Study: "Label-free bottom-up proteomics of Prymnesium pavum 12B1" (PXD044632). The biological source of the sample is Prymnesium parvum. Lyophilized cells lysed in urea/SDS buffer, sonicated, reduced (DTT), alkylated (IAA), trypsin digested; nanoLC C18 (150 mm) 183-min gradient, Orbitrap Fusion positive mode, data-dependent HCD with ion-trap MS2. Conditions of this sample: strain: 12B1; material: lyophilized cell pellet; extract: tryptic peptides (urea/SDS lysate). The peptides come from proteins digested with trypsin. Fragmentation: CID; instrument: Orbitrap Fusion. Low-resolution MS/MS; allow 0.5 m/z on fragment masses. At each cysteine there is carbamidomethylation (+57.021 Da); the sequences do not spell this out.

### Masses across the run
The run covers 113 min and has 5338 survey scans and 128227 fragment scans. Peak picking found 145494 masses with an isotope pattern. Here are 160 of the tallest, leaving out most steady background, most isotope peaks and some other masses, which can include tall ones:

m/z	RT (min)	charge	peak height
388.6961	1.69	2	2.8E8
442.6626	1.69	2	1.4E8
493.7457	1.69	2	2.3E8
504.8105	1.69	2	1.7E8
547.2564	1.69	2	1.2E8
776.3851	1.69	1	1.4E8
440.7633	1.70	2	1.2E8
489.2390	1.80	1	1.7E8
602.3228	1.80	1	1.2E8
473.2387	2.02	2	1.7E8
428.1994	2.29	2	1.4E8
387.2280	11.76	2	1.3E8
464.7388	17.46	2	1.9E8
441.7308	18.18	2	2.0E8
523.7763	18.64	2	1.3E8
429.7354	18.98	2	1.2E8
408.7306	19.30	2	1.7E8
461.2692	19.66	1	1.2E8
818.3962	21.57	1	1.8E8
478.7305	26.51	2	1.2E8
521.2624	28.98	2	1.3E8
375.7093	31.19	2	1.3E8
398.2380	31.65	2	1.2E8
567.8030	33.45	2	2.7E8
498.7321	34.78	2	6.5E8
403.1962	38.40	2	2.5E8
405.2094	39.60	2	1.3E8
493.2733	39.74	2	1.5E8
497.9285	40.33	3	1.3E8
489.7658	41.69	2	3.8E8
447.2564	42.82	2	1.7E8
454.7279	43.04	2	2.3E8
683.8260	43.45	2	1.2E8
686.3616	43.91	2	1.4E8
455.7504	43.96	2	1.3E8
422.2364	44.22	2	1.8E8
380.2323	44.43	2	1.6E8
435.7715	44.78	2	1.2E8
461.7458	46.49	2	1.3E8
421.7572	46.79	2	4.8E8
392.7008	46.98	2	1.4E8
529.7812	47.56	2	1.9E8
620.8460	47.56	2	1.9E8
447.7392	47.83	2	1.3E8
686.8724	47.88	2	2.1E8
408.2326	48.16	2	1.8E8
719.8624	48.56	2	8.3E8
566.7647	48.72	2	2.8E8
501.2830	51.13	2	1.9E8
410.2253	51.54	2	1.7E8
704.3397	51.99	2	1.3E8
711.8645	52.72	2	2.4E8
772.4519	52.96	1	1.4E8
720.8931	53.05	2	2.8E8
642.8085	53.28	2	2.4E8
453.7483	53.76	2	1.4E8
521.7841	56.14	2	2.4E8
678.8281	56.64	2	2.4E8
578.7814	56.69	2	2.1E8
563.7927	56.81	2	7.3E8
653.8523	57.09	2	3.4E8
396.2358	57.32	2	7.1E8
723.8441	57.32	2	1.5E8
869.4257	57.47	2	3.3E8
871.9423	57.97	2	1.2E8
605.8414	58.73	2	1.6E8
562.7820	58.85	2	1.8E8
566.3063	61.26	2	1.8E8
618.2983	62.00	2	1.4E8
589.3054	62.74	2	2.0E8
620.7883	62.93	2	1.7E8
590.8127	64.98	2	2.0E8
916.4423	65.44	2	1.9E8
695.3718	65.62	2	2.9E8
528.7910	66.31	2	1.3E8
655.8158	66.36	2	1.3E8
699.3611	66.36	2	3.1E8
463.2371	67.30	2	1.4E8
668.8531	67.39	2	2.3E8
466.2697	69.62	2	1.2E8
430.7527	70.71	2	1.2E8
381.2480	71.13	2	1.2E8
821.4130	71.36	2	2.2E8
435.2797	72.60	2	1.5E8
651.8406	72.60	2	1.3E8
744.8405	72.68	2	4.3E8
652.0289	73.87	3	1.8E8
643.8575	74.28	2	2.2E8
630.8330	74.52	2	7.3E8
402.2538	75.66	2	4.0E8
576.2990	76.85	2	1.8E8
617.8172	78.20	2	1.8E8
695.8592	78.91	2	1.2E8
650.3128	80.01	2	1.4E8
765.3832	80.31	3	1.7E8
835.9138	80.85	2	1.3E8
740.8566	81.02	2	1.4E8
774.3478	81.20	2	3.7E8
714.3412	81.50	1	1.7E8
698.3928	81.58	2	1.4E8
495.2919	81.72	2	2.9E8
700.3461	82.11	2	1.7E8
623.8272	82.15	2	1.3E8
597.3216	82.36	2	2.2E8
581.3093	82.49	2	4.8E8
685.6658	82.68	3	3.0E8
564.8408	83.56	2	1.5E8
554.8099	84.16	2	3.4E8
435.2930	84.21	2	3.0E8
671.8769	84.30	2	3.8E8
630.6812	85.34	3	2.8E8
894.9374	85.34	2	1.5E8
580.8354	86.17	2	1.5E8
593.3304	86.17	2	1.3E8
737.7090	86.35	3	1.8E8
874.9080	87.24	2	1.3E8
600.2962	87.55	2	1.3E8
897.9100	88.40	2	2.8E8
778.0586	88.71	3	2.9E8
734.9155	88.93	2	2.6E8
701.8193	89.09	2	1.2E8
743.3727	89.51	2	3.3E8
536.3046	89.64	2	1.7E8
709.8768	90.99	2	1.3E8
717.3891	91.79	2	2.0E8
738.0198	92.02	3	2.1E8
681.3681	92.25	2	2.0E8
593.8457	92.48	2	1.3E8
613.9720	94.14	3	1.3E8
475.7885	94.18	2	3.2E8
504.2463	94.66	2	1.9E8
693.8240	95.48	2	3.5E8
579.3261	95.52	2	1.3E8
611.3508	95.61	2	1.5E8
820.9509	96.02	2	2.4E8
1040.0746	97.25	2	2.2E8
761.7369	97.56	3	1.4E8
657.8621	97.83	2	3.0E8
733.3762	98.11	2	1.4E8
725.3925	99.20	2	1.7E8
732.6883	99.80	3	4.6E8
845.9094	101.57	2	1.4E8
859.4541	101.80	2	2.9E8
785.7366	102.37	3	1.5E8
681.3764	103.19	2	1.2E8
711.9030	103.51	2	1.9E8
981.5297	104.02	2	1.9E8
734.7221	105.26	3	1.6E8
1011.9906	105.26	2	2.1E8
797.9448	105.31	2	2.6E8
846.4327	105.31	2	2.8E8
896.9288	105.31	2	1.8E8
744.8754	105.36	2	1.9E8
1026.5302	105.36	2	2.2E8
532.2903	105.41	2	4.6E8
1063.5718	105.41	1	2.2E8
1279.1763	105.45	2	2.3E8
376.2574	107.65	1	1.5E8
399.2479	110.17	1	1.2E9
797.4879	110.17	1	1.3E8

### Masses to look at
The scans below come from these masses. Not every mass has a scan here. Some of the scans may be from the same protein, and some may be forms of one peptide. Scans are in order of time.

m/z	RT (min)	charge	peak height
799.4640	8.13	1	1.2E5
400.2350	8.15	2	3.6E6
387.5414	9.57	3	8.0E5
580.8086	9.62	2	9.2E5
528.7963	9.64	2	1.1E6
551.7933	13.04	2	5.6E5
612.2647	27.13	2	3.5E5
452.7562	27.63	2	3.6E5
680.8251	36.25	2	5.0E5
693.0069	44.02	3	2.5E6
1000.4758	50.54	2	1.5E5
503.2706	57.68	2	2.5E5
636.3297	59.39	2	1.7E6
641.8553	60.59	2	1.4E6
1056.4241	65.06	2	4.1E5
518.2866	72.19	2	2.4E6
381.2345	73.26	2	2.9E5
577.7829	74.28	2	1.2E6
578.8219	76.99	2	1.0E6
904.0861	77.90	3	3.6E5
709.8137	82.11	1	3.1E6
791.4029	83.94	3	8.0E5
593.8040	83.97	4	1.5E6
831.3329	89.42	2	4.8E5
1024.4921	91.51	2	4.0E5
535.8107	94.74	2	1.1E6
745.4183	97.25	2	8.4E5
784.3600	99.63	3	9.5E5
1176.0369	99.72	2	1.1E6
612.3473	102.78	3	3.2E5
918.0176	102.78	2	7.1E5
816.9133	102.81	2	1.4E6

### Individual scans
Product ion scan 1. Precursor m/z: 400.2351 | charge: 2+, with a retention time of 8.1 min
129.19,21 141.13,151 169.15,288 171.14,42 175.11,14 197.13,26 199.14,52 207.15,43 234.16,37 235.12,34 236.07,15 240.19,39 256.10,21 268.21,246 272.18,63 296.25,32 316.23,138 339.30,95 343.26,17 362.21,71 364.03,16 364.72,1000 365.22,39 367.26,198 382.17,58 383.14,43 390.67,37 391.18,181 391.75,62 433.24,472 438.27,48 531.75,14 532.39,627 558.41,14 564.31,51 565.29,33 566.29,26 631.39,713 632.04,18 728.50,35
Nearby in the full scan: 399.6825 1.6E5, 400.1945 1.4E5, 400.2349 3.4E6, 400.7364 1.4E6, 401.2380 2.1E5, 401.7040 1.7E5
Assigned peaks: 129.19 -> y1-H2O; 141.13 -> a2; 169.15 -> b2; 234.16 -> y2; 240.19 -> a3; 268.21 -> b3; 316.23 -> y6++; 339.30 -> a4; 362.21 -> y3; 364.72 -> y7++; 367.26 -> b4; 391.18 -> prec-H2O++; 433.24 -> y4; 438.27 -> b5; 532.39 -> y5; 566.29 -> b6; 631.39 -> y6; 728.50 -> y7
What it could be:
#1 APVVAQSK: firm

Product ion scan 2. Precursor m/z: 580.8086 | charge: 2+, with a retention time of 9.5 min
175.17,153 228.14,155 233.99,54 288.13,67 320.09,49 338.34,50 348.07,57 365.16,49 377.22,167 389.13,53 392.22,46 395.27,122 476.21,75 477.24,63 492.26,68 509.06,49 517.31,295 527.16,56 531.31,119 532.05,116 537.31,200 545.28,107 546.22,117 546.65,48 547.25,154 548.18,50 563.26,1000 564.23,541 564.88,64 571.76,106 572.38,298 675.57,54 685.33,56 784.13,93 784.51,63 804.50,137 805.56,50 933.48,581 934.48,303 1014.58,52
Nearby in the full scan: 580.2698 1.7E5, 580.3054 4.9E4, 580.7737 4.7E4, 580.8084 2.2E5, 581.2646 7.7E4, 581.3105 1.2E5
Assigned peaks: 228.14 -> b2; 338.34 -> y6++; 377.22 -> y3; 476.21 -> y4; 531.31 -> y9++; 547.25 -> y5; 548.18 -> y5 iso1; 571.76 -> prec-H2O++; 685.33 -> b6; 784.51 -> b7; 804.50 -> y7; 805.56 -> y7 iso1; 933.48 -> y8; 934.48 -> y8 iso1; 1014.58 -> b9
What it could be:
#1 VKEEQAVTEK: firm

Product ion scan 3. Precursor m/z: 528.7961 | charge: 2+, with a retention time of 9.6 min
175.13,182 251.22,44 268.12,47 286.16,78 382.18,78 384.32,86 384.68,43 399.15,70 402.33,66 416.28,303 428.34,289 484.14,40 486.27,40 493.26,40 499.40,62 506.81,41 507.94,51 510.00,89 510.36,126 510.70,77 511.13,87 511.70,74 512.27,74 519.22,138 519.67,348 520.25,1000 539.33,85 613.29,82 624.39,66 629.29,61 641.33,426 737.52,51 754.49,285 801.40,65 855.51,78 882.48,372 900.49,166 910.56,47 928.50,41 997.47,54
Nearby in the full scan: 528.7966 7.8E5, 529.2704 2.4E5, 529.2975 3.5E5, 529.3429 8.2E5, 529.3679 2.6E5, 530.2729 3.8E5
Assigned peaks: 175.13 -> y1; 286.16 -> y2-NH3; 384.32 -> b3; 399.15 -> y3-NH3; 416.28 -> y3; 512.27 -> b4; 520.25 -> prec-H2O++; 613.29 -> a5; 624.39 -> b5-NH3; 641.33 -> b5; 737.52 -> b6-NH3; 754.49 -> b6; 801.40 -> y6; 882.48 -> b7; 900.49 -> y7
What it could be:
#1 RVQQEIQR: firm

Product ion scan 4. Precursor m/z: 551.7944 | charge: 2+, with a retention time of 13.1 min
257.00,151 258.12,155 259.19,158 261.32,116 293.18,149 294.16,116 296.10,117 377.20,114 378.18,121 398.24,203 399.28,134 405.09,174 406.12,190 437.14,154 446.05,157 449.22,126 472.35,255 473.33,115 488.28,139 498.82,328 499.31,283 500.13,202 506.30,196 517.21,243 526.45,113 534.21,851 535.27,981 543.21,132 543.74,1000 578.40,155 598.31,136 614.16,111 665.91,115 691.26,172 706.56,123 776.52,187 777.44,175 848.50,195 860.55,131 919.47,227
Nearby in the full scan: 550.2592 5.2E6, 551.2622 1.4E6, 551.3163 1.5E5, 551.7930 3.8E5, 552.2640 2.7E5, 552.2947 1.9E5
Assigned peaks: 398.24 -> b5; 449.22 -> y4; 488.28 -> y5-H2O; 506.30 -> y5; 526.45 -> b6; 543.74 -> prec-NH3++; 776.52 -> y8
What it could be:
#1 ALAAAQAGQSSK: good

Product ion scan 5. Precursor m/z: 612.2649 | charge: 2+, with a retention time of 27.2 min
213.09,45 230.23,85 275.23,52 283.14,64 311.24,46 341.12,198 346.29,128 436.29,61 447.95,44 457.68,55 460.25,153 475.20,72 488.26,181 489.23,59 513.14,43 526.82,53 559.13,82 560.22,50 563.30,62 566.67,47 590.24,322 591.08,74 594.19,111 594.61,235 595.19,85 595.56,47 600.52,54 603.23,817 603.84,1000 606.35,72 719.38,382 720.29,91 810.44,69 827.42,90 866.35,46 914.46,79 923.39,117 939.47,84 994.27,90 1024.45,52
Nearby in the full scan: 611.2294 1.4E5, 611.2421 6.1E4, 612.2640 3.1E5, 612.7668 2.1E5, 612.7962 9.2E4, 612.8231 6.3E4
Assigned peaks: 213.09 -> b2-NH3; 230.23 -> b2; 283.14 -> b3-H2O; 341.12 -> b4-NH3; 346.29 -> y3; 475.20 -> y4; 488.26 -> b5-NH3; 489.23 -> b5-NH3 iso1; 590.24 -> y5; 591.08 -> y5 iso1; 603.23 -> prec-H2O++; 606.35 -> a6; 719.38 -> y6; 720.29 -> y6 iso1; 866.35 -> y7; 923.39 -> y8; 994.27 -> y9
What it could be:
#1 QTAGFEDEGNR: firm

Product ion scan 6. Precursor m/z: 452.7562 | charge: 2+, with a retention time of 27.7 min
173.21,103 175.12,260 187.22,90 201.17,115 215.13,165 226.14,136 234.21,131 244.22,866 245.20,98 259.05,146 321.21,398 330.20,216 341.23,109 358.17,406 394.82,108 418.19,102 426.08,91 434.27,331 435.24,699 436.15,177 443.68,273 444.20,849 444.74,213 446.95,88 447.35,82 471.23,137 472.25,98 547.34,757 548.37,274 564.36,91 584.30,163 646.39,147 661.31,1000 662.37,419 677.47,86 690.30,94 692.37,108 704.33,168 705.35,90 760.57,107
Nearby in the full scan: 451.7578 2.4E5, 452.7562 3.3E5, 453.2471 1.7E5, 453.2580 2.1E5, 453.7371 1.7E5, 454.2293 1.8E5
Assigned peaks: 234.21 -> y2; 259.05 -> b3; 321.21 -> y3; 330.20 -> a4; 341.23 -> b4-NH3; 358.17 -> b4; 434.27 -> y4; 444.20 -> prec-H2O++; 471.23 -> b5; 547.34 -> y5; 548.37 -> y5 iso1; 584.30 -> b6; 646.39 -> y6; 760.57 -> y7
What it could be:
#1 SGNVILSSK: firm

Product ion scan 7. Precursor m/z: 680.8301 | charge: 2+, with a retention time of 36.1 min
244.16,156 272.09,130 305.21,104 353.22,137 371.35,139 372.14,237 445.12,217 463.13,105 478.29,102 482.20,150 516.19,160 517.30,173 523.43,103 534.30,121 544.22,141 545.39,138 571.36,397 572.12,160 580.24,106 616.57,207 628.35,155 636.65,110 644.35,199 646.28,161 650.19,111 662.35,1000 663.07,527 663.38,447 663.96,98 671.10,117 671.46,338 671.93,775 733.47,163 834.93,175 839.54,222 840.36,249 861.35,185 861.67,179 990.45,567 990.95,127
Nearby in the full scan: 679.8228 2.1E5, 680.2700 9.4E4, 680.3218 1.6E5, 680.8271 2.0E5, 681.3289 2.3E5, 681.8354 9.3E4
Assigned peaks: 244.16 -> a3; 272.09 -> b3; 353.22 -> b4-H2O; 371.35 -> b4; 482.20 -> b5-H2O; 517.30 -> y5; 616.57 -> y12++; 628.35 -> b6; 646.28 -> y6; 671.93 -> prec-H2O++; 733.47 -> y7; 861.35 -> y8; 990.45 -> y9
What it could be:
#1 EAAVEQSEAAVEK: firm

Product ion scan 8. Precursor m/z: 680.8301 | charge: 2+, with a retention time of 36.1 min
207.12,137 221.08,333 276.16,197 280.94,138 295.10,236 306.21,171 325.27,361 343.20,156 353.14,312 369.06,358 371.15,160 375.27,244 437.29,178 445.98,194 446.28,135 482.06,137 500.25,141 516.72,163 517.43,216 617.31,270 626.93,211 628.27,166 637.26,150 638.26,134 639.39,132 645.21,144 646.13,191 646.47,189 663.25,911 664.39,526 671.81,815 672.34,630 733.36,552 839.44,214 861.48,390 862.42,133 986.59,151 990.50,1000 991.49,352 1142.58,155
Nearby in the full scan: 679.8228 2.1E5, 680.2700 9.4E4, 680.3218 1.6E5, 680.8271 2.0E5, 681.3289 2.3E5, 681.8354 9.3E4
The same precursor as scan 7 and at about the same time. Shared peaks include that scan's b4, b6, y5, y6, y7, y8 and y9.
Assigned peaks: 276.16 -> y2; 343.20 -> a4; 353.14 -> b4-H2O; 371.15 -> b4; 375.27 -> y3; 446.28 -> y4; 500.25 -> b5; 517.43 -> y5; 628.27 -> b6; 646.47 -> y6; 671.81 -> prec-H2O++; 733.36 -> y7; 861.48 -> y8; 862.42 -> y8 iso1; 986.59 -> b10; 990.50 -> y9; 991.49 -> y9 iso1; 1142.58 -> y11-H2O
What it could be:
#1 EAAVEQSEAAVEK: firm

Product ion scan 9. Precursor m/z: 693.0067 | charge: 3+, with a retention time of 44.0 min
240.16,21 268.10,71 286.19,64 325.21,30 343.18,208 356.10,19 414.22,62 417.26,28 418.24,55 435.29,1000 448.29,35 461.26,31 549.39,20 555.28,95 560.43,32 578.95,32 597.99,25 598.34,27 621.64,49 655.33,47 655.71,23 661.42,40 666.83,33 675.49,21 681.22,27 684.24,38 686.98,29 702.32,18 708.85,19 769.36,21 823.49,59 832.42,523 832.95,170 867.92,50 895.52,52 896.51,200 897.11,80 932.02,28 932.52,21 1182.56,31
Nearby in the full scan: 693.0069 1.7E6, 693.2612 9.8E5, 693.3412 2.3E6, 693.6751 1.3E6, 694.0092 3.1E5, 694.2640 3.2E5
Assigned peaks: 268.10 -> b3-H2O; 286.19 -> b3; 325.21 -> b4-H2O; 343.18 -> b4; 414.22 -> b5; 448.29 -> y9++; 461.26 -> y5; 555.28 -> y16+++; 560.43 -> y6; 661.42 -> y7; 666.83 -> y13++; 823.49 -> y16-H2O++; 832.42 -> y16++; 867.92 -> y17++; 895.52 -> y9; 896.51 -> y18++; 932.02 -> y19++; 1182.56 -> b12
What it could be:
#1 (ac)-ATAGAPYAHATQPHTVAASGR: firm

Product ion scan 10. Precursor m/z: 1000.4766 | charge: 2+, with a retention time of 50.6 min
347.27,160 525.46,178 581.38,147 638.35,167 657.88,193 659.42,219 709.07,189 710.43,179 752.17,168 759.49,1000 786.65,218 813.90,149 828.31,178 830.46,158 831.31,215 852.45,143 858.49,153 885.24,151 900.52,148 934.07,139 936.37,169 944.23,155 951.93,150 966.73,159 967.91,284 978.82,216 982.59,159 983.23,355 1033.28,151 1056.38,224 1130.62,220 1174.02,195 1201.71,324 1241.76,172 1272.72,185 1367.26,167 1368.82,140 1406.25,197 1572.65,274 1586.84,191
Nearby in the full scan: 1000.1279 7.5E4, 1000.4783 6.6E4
Assigned peaks: 347.27 -> y3; 710.43 -> b8-H2O; 759.49 -> y7; 830.46 -> y8; 852.45 -> b10-H2O; 900.52 -> y19++; 936.37 -> y20++; 1130.62 -> y11; 1201.71 -> y12; 1272.72 -> y13; 1586.84 -> y16
What it could be:
#1 EAAAAQDAAAENGAPTDVTVK: good

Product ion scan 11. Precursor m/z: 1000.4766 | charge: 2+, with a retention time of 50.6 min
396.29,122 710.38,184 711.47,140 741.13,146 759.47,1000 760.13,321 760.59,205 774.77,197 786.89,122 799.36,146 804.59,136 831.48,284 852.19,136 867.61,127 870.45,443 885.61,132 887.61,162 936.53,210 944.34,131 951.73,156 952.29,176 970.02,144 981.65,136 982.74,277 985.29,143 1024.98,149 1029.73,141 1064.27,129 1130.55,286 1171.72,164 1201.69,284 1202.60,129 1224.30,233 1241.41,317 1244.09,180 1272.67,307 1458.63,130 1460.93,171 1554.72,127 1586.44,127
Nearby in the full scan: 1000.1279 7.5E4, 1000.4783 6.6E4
The same precursor as scan 10 and at about the same time. Recurring here: that scan's y7, y11, y12 and y13.
Assigned peaks: 396.29 -> b5-H2O; 710.38 -> b8-H2O; 759.47 -> y7; 799.36 -> b9; 870.45 -> b10; 887.61 -> y9; 1130.55 -> y11; 1201.69 -> y12; 1202.60 -> y12 iso1; 1241.41 -> b14; 1272.67 -> y13; 1458.63 -> y15; 1554.72 -> b17
What it could be:
#1 EAAAAQDAAAENGAPTDVTVK: good

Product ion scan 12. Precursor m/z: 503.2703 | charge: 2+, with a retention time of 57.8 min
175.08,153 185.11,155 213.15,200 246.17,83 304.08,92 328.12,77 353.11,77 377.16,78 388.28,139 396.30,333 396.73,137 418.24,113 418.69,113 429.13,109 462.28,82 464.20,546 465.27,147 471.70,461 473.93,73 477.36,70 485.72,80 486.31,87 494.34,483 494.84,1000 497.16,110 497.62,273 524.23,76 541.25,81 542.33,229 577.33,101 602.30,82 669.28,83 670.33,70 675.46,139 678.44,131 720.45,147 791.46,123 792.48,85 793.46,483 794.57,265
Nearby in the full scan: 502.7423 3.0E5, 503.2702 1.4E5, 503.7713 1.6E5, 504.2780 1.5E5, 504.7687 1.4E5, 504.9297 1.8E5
Assigned peaks: 175.08 -> y1; 185.11 -> a2; 213.15 -> b2; 246.17 -> y2; 328.12 -> b3; 377.16 -> y3; 429.13 -> b4; 464.20 -> y4; 465.27 -> y4 iso1; 494.34 -> prec-H2O++; 524.23 -> b5-H2O; 542.33 -> b5; 577.33 -> y5; 678.44 -> y6; 793.46 -> y7; 794.57 -> y7 iso1
What it could be:
#1 VLDTISMAR: firm

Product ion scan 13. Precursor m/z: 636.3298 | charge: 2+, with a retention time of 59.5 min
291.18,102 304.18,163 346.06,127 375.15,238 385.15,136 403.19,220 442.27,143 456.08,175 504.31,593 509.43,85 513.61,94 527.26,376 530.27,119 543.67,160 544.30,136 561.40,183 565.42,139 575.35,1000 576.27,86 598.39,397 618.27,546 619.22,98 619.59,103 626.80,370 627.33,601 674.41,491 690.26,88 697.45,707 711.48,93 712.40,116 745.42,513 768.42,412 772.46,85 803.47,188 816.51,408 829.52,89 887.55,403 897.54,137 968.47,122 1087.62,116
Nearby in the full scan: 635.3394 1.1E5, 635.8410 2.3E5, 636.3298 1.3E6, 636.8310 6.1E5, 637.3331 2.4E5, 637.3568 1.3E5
Assigned peaks: 304.18 -> y2; 375.15 -> y3; 385.15 -> b4; 504.31 -> y4; 527.26 -> b6; 544.30 -> y11++; 575.35 -> y5; 576.27 -> y5 iso1; 598.39 -> b7; 627.33 -> prec-H2O++; 674.41 -> y6; 697.45 -> b8; 745.42 -> y7; 768.42 -> b9; 816.51 -> y8; 887.55 -> y9; 897.54 -> b10; 968.47 -> b11; 1087.62 -> y11
What it could be:
#1 LAAEAAAVAEAER: firm

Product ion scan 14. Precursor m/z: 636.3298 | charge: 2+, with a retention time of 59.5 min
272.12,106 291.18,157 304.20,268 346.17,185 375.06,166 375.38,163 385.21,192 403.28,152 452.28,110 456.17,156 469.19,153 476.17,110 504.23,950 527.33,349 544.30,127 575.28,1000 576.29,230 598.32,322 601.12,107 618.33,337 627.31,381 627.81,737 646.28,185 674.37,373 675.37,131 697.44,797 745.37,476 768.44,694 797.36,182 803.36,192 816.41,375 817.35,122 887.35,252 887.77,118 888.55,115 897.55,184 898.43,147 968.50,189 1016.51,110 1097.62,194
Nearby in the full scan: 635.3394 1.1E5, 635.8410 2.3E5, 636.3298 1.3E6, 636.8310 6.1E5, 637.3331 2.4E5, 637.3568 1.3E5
Same precursor as scan 13 and at about the same time. Shared peaks include scan 13's y3, y4, y5, y6, y7, y8, y9 and y11++.
Assigned peaks: 304.20 -> y2; 375.06 -> y3; 385.21 -> b4; 456.17 -> b5; 504.23 -> y4; 527.33 -> b6; 544.30 -> y11++; 575.28 -> y5; 576.29 -> y5 iso1; 598.32 -> b7; 627.81 -> prec-H2O++; 674.37 -> y6; 675.37 -> y6 iso1; 697.44 -> b8; 745.37 -> y7; 768.44 -> b9; 816.41 -> y8; 817.35 -> y8 iso1; 887.35 -> y9; 897.55 -> b10; 968.50 -> b11; 1016.51 -> y10; 1097.62 -> b12
What it could be:
#1 LAAEAAAVAEAER: firm

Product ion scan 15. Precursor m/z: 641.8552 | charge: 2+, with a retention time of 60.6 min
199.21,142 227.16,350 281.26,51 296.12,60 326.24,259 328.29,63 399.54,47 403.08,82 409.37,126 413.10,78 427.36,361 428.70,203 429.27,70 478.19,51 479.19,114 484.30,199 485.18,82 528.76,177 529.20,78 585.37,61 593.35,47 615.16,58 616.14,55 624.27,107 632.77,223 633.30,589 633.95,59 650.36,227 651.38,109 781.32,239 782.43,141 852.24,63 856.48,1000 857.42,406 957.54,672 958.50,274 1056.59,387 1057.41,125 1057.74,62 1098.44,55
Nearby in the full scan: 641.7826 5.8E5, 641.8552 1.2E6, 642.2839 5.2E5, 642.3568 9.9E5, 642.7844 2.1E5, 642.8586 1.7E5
Assigned peaks: 199.21 -> a2; 227.16 -> b2; 326.24 -> b3; 403.08 -> y3; 409.37 -> b4-H2O; 427.36 -> b4; 428.70 -> y7++; 479.19 -> y8++; 528.76 -> y9++; 585.37 -> y10++; 633.30 -> prec-H2O++; 856.48 -> y7; 857.42 -> y7 iso1; 957.54 -> y8; 958.50 -> y8 iso1; 1056.59 -> y9; 1057.41 -> y9 iso1
What it could be:
#1 ILVTPENLNNR: firm

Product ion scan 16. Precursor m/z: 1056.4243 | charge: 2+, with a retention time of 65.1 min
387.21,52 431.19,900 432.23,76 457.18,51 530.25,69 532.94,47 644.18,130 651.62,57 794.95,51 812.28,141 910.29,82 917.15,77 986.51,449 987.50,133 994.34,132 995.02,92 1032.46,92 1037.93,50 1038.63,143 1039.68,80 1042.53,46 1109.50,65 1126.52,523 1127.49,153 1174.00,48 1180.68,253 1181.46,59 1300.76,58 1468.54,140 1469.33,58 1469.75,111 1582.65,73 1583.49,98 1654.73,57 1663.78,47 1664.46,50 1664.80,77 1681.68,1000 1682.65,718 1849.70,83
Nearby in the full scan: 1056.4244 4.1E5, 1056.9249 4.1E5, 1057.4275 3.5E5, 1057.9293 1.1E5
Assigned peaks: 431.19 -> y4; 432.23 -> y4 iso1; 530.25 -> y5; 644.18 -> b7; 812.28 -> b9; 986.51 -> y9; 987.50 -> y9 iso1; 1109.50 -> b12-NH3; 1126.52 -> b12; 1127.49 -> b12 iso1; 1300.76 -> y12; 1468.54 -> y14; 1582.65 -> b16; 1583.49 -> y15; 1654.73 -> y16; 1663.78 -> b17-H2O; 1664.80 -> b17-NH3; 1681.68 -> b17; 1682.65 -> b17 iso1; 1849.70 -> b19
What it could be:
#1 AAADEADPANEAPDDEVPADE: good

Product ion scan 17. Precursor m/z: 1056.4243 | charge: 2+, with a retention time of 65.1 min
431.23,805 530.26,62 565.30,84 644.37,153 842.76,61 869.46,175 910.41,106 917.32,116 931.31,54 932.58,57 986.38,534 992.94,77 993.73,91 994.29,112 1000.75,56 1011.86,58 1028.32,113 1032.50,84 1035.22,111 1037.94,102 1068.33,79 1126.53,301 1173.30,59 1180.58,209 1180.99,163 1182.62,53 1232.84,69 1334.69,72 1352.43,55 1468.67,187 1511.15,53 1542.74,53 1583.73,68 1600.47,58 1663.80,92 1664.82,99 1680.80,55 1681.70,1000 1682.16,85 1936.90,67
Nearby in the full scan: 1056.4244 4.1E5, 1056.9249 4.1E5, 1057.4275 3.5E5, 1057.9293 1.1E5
The same precursor as scan 16 and at about the same time. The peaks in common include that scan's b7, b12, b17, y4, y5, y9, y14 and y15.
Assigned peaks: 431.23 -> y4; 530.26 -> y5; 644.37 -> b7; 986.38 -> y9; 1126.53 -> b12; 1468.67 -> y14; 1583.73 -> y15; 1663.80 -> b17-H2O; 1664.82 -> b17-H2O iso1; 1681.70 -> b17; 1936.90 -> a20
What it could be:
#1 AAADEADPANEAPDDEVPADE: good

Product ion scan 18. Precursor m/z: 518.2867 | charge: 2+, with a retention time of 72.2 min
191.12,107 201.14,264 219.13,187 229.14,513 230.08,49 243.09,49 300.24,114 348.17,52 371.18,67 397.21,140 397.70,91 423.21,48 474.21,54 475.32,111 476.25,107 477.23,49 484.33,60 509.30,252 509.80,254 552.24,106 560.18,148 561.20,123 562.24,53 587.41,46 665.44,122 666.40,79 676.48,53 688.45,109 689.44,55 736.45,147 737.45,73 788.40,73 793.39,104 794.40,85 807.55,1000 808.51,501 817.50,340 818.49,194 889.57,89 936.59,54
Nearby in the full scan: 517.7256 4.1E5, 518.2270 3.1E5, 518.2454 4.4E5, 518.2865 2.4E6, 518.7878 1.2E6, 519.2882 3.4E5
Assigned peaks: 201.14 -> a2; 229.14 -> b2; 300.24 -> b3; 371.18 -> b4; 423.21 -> y3; 484.33 -> b5; 509.30 -> prec-H2O++; 552.24 -> y4; 665.44 -> y5; 736.45 -> y6; 737.45 -> y6 iso1; 807.55 -> y7; 808.51 -> y7 iso1; 889.57 -> b8; 936.59 -> y8
What it could be:
#1 VEAALEYLK: firm

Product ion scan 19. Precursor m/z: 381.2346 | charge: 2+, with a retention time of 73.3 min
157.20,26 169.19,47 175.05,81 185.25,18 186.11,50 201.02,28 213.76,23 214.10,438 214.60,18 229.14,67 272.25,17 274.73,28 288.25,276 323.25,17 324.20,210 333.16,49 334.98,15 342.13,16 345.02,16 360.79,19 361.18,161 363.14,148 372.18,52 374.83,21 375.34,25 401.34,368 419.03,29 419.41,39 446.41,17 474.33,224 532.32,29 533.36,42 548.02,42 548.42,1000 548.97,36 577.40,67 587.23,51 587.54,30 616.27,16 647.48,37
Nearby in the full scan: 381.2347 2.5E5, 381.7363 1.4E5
Assigned peaks: 157.20 -> y1-H2O; 175.05 -> y1; 186.11 -> a3; 214.10 -> b3; 274.73 -> y4++; 288.25 -> y2; 324.20 -> y5++; 361.18 -> b4; 401.34 -> y3; 474.33 -> b5; 548.42 -> y4; 587.23 -> b6; 647.48 -> y5
What it could be:
#1 GGVFLLR: firm

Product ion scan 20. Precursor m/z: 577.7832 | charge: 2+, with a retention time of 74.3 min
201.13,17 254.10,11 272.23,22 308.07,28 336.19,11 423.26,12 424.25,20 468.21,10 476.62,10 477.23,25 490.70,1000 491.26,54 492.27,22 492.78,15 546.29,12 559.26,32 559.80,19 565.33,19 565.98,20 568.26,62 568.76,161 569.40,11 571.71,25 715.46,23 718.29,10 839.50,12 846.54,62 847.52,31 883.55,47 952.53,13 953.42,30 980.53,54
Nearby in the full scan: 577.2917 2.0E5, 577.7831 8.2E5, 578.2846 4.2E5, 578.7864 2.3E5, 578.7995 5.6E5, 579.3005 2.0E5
Assigned peaks: 272.23 -> b3; 490.70 -> y8++; 568.26 -> y4; 568.76 -> prec-H2O++; 715.46 -> y5; 883.55 -> y7
What it could be:
#1 SSPPAFMVYR: firm

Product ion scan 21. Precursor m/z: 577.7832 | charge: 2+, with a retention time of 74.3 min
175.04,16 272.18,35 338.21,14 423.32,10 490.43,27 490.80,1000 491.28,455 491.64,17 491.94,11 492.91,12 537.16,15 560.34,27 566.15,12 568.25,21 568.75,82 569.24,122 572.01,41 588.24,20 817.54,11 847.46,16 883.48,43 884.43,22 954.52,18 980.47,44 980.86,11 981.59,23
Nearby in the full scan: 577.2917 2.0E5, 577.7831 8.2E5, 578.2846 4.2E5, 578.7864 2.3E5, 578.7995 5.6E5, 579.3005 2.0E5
Same precursor as scan 20 and at about the same time. Shared peaks include scan 20's b3, y4, y7 and y8++.
Assigned peaks: 272.18 -> b3; 338.21 -> y2; 490.80 -> y8++; 568.25 -> y4; 568.75 -> prec-H2O++; 883.48 -> y7; 884.43 -> y7 iso1
What it could be:
#1 SSPPAFMVYR: firm

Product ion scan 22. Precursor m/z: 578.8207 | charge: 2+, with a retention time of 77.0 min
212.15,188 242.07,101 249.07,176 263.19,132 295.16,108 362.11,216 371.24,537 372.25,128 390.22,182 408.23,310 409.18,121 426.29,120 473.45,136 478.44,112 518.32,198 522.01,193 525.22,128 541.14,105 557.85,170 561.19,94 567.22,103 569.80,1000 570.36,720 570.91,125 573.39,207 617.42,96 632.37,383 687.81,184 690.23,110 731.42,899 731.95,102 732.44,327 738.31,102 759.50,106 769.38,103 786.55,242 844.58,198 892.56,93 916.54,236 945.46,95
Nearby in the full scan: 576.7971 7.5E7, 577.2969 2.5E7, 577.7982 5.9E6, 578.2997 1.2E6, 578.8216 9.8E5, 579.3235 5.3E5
Assigned peaks: 212.15 -> b2; 295.16 -> b3-H2O; 371.24 -> y3; 372.25 -> y3 iso1; 408.23 -> b4-H2O; 426.29 -> b4; 473.45 -> y8++; 518.32 -> y4; 522.01 -> y9++; 525.22 -> b5; 569.80 -> prec-H2O++; 632.37 -> y5; 731.42 -> y6; 769.38 -> b7-NH3; 786.55 -> b7; 844.58 -> y7; 945.46 -> y8
What it could be:
#1 NPTIVNFPVR: good

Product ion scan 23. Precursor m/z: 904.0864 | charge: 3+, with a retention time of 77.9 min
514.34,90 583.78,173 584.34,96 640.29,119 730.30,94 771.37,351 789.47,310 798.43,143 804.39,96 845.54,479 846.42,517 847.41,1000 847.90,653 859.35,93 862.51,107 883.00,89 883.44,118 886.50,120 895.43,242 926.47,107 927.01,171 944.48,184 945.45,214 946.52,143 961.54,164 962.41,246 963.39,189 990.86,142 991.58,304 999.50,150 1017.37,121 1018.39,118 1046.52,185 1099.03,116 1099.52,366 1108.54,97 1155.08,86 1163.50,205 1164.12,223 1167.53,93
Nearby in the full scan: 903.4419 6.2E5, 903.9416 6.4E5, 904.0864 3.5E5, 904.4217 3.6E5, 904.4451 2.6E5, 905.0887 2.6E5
Assigned peaks: 514.34 -> b5; 730.30 -> b7; 804.39 -> y7; 847.41 -> y16++; 859.35 -> b8; 883.00 -> y17++; 926.47 -> y18++; 990.86 -> y19++; 999.50 -> b10-H2O; 1017.37 -> b10; 1099.03 -> y21++; 1163.50 -> y22++
What it could be:
#1 VDAVESEESAPEGMLPGAHSTAQELR: good

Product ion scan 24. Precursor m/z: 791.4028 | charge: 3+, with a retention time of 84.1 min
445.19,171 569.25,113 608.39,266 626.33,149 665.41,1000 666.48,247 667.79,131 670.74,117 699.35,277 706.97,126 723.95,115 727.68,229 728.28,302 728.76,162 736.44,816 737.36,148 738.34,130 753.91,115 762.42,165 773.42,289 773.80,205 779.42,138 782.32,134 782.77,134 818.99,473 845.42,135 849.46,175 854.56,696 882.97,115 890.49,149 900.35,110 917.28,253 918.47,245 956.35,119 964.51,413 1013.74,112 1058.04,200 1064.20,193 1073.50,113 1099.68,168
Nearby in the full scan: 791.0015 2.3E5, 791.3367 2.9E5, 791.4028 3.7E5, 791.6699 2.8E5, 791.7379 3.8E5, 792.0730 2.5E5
Assigned peaks: 445.19 -> y4; 608.39 -> y5; 665.41 -> y6; 666.48 -> y6 iso1; 736.44 -> y7; 737.36 -> y7 iso1; 762.42 -> b14++; 818.99 -> b15++; 849.46 -> y8; 854.56 -> b16++; 882.97 -> b17++; 964.51 -> y9; 1058.04 -> y20++; 1064.20 -> b20++; 1099.68 -> b21++
What it could be:
#1 EKPAKPTLEDLDADLAGYQAAR: good

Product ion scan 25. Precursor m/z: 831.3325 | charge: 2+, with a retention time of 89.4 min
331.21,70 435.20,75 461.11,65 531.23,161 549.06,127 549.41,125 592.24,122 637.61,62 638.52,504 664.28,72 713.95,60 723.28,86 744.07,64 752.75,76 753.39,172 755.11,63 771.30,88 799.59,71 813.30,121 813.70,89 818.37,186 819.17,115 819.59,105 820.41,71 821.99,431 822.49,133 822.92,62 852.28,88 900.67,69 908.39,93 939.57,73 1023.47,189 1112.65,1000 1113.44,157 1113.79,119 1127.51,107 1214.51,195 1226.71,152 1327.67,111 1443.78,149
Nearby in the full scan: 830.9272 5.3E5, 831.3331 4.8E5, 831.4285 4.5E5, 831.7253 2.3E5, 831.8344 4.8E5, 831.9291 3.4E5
Assigned peaks: 461.11 -> y4; 592.24 -> y5; 664.28 -> b6-H2O; 723.28 -> y6; 821.99 -> prec-H2O++; 852.28 -> y7; 939.57 -> b8; 1127.51 -> y9; 1214.51 -> y10
What it could be:
#1 FDGQSFQEMMNGDR: good

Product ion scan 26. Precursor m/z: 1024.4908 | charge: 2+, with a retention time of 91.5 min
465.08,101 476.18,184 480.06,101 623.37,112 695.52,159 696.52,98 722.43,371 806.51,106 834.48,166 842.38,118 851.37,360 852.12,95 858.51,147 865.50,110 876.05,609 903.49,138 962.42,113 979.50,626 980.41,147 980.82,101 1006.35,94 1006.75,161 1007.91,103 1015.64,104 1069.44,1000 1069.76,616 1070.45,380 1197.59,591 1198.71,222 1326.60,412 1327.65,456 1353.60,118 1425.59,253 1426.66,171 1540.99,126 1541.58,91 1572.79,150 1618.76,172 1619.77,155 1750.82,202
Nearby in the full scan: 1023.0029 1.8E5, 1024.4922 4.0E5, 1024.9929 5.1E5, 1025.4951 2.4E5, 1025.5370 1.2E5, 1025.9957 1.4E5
Assigned peaks: 476.18 -> b4; 480.06 -> y4; 623.37 -> b5; 695.52 -> y6; 722.43 -> b6; 834.48 -> b7-NH3; 851.37 -> b7; 858.51 -> y7; 962.42 -> b8-NH3; 979.50 -> b8; 980.41 -> b8 iso1; 1015.64 -> prec-H2O++; 1069.44 -> y9; 1197.59 -> y10; 1198.71 -> y10 iso1; 1326.60 -> y11; 1353.60 -> b11; 1425.59 -> y12; 1426.66 -> y12 iso1; 1572.79 -> y13
What it could be:
#1 LYQAFVEQPNYSQAFSR: firm

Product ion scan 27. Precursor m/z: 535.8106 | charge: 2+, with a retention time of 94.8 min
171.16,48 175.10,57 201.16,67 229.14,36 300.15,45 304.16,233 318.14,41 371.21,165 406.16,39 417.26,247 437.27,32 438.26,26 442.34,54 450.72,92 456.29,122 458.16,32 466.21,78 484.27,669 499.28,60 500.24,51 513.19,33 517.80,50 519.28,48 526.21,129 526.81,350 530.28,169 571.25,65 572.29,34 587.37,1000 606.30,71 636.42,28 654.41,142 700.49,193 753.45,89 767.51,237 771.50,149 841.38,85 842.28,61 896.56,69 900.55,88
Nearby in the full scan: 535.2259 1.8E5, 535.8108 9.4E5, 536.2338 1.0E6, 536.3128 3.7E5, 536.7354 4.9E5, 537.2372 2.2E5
Assigned peaks: 171.16 -> b2; 175.10 -> y1; 300.15 -> b3; 304.16 -> y2; 371.21 -> b4; 417.26 -> y3; 450.72 -> y8++; 456.29 -> a5; 466.21 -> b5-H2O; 484.27 -> b5; 526.81 -> prec-H2O++; 530.28 -> y4; 587.37 -> y5; 636.42 -> b7-H2O; 654.41 -> b7; 700.49 -> y6; 753.45 -> y7-H2O; 767.51 -> b8; 771.50 -> y7; 896.56 -> b9; 900.55 -> y8
What it could be:
#1 GLEALGLLER: firm

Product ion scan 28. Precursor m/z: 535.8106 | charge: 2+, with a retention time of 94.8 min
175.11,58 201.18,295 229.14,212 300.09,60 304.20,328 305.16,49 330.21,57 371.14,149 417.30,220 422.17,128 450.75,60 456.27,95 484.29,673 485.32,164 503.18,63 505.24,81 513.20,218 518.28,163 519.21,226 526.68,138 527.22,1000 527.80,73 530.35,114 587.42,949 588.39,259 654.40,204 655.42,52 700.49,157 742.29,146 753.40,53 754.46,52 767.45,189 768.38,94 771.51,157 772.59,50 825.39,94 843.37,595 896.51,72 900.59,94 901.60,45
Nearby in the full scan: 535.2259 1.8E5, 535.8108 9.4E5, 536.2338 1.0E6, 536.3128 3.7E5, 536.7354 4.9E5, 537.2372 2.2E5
Same precursor as scan 27 and at about the same time. Recurring here: scan 27's y2, y3, y4, y5, y6, y7, y8 and y8++.
Assigned peaks: 175.11 -> y1; 300.09 -> b3; 304.20 -> y2; 371.14 -> b4; 417.30 -> y3; 450.75 -> y8++; 456.27 -> a5; 484.29 -> b5; 485.32 -> b5 iso1; 527.22 -> prec-H2O++; 530.35 -> y4; 587.42 -> y5; 588.39 -> y5 iso1; 654.40 -> b7; 655.42 -> b7 iso1; 700.49 -> y6; 753.40 -> y7-H2O; 767.45 -> b8; 768.38 -> b8 iso1; 771.51 -> y7; 772.59 -> y7 iso1; 896.51 -> b9; 900.59 -> y8; 901.60 -> y8 iso1
What it could be:
#1 GLEALGLLER: firm

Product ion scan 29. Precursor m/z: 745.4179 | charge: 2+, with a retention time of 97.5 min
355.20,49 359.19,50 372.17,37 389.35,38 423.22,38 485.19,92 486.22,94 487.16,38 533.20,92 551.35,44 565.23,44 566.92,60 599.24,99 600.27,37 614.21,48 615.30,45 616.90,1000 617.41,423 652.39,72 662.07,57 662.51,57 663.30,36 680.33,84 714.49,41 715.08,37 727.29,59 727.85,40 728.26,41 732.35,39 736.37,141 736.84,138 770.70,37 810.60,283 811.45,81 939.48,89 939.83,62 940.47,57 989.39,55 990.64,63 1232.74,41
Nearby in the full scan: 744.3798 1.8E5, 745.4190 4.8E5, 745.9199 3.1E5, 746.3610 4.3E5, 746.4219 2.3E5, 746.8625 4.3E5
Assigned peaks: 355.20 -> b4; 359.19 -> y3; 533.20 -> b6-H2O; 551.35 -> b6; 616.90 -> y11++; 662.51 -> b7-H2O; 680.33 -> b7; 736.37 -> prec-H2O++; 810.60 -> y7; 811.45 -> y7 iso1; 939.48 -> y8; 1232.74 -> y11
What it could be:
#1 EGAPPVEPLLQLAR: firm

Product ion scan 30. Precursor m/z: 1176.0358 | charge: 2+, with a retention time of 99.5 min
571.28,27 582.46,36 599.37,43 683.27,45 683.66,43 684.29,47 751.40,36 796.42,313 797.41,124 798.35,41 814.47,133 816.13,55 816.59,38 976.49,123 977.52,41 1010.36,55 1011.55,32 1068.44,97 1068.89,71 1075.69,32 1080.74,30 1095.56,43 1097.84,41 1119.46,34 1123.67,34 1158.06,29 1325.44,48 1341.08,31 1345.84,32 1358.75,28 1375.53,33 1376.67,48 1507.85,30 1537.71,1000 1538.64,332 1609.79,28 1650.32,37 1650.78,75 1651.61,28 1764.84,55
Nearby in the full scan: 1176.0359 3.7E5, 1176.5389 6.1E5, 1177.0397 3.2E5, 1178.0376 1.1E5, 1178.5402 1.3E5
Assigned peaks: 571.28 -> b5-NH3; 683.27 -> b6-H2O; 684.29 -> b6-NH3; 796.42 -> b7-H2O; 814.47 -> b7; 816.59 -> y7; 976.49 -> y8; 977.52 -> y8 iso1; 1068.44 -> y18++; 1075.69 -> y9; 1095.56 -> b10-H2O; 1325.44 -> y11; 1358.75 -> b12-NH3; 1375.53 -> b12; 1507.85 -> a13; 1537.71 -> y13; 1538.64 -> y13 iso1; 1650.78 -> y14; 1651.61 -> y14 iso1
What it could be:
#1 NTPFQLLPDSYVCPNCNSPK: good

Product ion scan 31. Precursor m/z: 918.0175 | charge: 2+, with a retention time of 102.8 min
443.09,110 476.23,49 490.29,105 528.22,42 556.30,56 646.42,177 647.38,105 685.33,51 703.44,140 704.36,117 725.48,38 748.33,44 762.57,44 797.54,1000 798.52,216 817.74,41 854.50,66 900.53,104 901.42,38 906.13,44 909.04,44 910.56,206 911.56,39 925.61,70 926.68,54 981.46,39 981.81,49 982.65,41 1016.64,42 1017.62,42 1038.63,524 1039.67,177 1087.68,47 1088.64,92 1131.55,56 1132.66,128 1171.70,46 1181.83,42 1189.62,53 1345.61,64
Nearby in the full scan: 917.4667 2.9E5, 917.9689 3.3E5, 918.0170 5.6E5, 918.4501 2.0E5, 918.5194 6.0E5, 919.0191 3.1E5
Assigned peaks: 725.48 -> b8; 797.54 -> y9; 798.52 -> y9 iso1; 854.50 -> b9; 909.04 -> prec-H2O++; 910.56 -> y10; 911.56 -> y10 iso1; 925.61 -> b10; 1038.63 -> b11; 1039.67 -> b11 iso1; 1181.83 -> y13
What it could be:
#1 LVGALEAAEALPGGGALAVR: good

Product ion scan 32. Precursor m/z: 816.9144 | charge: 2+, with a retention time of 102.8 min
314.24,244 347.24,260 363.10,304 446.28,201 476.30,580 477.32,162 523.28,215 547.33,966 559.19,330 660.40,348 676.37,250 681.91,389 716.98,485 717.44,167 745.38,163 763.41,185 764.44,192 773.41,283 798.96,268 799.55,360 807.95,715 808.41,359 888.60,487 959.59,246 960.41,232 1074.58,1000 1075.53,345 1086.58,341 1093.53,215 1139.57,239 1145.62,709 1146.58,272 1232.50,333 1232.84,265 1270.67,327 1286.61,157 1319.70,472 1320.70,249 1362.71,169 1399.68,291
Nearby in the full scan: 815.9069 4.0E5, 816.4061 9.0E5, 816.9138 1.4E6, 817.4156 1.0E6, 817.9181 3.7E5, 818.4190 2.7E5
Assigned peaks: 314.24 -> b3; 347.24 -> y3; 476.30 -> y4; 477.32 -> y4 iso1; 547.33 -> y5; 559.19 -> b6; 660.40 -> y6; 716.98 -> y14++; 745.38 -> b8; 773.41 -> y7; 807.95 -> prec-H2O++; 888.60 -> y8; 959.59 -> y9; 1074.58 -> y10; 1075.53 -> y10 iso1; 1086.58 -> b11; 1139.57 -> b12-H2O; 1145.62 -> y11; 1146.58 -> y11 iso1; 1232.50 -> y12; 1286.61 -> b13; 1319.70 -> y13; 1320.70 -> y13 iso1; 1399.68 -> b14
What it could be:
#1 AELSSADADLIAELSK: firm

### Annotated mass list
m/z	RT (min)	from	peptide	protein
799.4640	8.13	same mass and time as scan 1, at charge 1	APVVAQSK	Chromatin target of PRMT1 protein C-terminal domain-containing protein (A0AB34JUH0)
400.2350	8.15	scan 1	APVVAQSK	Chromatin target of PRMT1 protein C-terminal domain-containing protein (A0AB34JUH0)
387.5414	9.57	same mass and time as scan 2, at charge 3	VKEEQAVTEK	Radial spoke protein 3 (A0AB34I979)
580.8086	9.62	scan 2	VKEEQAVTEK	Radial spoke protein 3 (A0AB34I979)
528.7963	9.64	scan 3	RVQQEIQR	Radial spoke protein 3 (A0AB34I979)
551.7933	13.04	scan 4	ALAAAQAGQSSK	Glutathione transferase (A0AB34JRE9)
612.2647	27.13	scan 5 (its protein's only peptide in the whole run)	QTAGFEDEGNR	Uncharacterized protein (A0AB34JIB0) (rests on one peptide)
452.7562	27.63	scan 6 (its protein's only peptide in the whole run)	SGNVILSSK	H(+)-exporting diphosphatase (A0AB34JM15) (rests on one peptide)
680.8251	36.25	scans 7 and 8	EAAVEQSEAAVEK	Uncharacterized protein (A0AB34J181)
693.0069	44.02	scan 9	(ac)-ATAGAPYAHATQPHTVAASGR	Radial spoke protein 3 (A0AB34I979)
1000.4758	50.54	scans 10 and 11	EAAAAQDAAAENGAPTDVTVK	Uncharacterized protein (A0AB34J181)
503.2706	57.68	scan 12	VLDTISMAR	L-ascorbate peroxidase (A0AB34JI96)
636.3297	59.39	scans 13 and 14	LAAEAAAVAEAER	Radial spoke protein 3 (A0AB34I979)
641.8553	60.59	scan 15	ILVTPENLNNR	Uncharacterized protein (A0AB34IVP7)
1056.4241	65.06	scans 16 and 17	AAADEADPANEAPDDEVPADE	Radial spoke protein 3 (A0AB34I979)
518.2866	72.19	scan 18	VEAALEYLK	Dienelactone hydrolase domain-containing protein (A0AB34J7K9)
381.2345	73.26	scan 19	GGVFLLR	endopeptidase La (A0AB34ICR3)
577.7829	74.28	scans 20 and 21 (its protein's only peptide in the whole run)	SSPPAFMVYR	Large ribosomal subunit protein mL49 (A0AB34IEN2) (rests on one peptide)
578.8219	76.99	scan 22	NPTIVNFPVR	Ubiquitinyl hydrolase 1 (A0AB34IA71)
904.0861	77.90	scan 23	VDAVESEESAPEGMLPGAHSTAQELR	L-ascorbate peroxidase (A0AB34JI96)
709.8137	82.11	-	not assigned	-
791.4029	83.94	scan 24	EKPAKPTLEDLDADLAGYQAAR	Chromatin target of PRMT1 protein C-terminal domain-containing protein (A0AB34JUH0)
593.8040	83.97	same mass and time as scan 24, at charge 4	EKPAKPTLEDLDADLAGYQAAR	Chromatin target of PRMT1 protein C-terminal domain-containing protein (A0AB34JUH0)
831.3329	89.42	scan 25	FDGQSFQEMMNGDR	Ubiquitinyl hydrolase 1 (A0AB34IA71)
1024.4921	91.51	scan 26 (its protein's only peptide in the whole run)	LYQAFVEQPNYSQAFSR	Auxin efflux carrier (A0AB34K0J7) (rests on one peptide)
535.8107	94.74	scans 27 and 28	GLEALGLLER	Glutathione transferase (A0AB34JRE9)
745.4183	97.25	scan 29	EGAPPVEPLLQLAR	endopeptidase La (A0AB34ICR3)
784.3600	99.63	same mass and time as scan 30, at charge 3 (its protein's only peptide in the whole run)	NTPFQLLPDSYVCPNCNSPK	Rubredoxin-like domain-containing protein (A0AB34JA32) (rests on one peptide)
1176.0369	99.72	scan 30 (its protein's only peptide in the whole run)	NTPFQLLPDSYVCPNCNSPK	Rubredoxin-like domain-containing protein (A0AB34JA32) (rests on one peptide)
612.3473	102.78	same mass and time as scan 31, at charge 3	LVGALEAAEALPGGGALAVR	endopeptidase La (A0AB34ICR3)
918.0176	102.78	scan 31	LVGALEAAEALPGGGALAVR	endopeptidase La (A0AB34ICR3)
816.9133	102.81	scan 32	AELSSADADLIAELSK	Uncharacterized protein (A0AB34IVP7)

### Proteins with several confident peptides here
- Scans 1 and 24: 2 peptides of Chromatin target of PRMT1 protein C-terminal domain-containing protein (AB1Y20_019569, A0AB34JUH0). These scans cover residues 86-93 and 107-128 of its 138 residues.
- Scans 2, 3, 9, 13, 14, 16 and 17: 5 peptides of Radial spoke protein 3 (AB1Y20_016841, A0AB34I979). These scans cover residues 2-22, 223-240, 332-344 and 354-374 of its 374 residues.
- Scans 4, 27 and 28: 2 peptides of Glutathione transferase (AB1Y20_018344, A0AB34JRE9). These scans cover residues 141-150 and 242-253 of its 254 residues.
- Scans 7, 8, 10 and 11: 2 peptides of Uncharacterized protein (AB1Y20_006072, A0AB34J181). These scans cover residues 237-270 of its 2307 residues.
- Scans 12 and 23: 2 peptides of L-ascorbate peroxidase (AB1Y20_022242, A0AB34JI96). These scans cover residues 916-941 and 2357-2365 of its 2704 residues.
- Scans 15 and 32: 2 peptides of Uncharacterized protein (AB1Y20_007723, A0AB34IVP7). These scans cover residues 312-322 and 397-412 of its 425 residues.
- Scans 19, 29 and 31: 3 peptides of endopeptidase La (AB1Y20_016566, A0AB34ICR3). These scans cover residues 61-80, 106-112 and 114-127 of its 804 residues.
- Scans 22 and 25: 2 peptides of Ubiquitinyl hydrolase 1 (AB1Y20_016493, A0AB34IA71). These scans cover residues 311-324 and 354-363 of its 445 residues.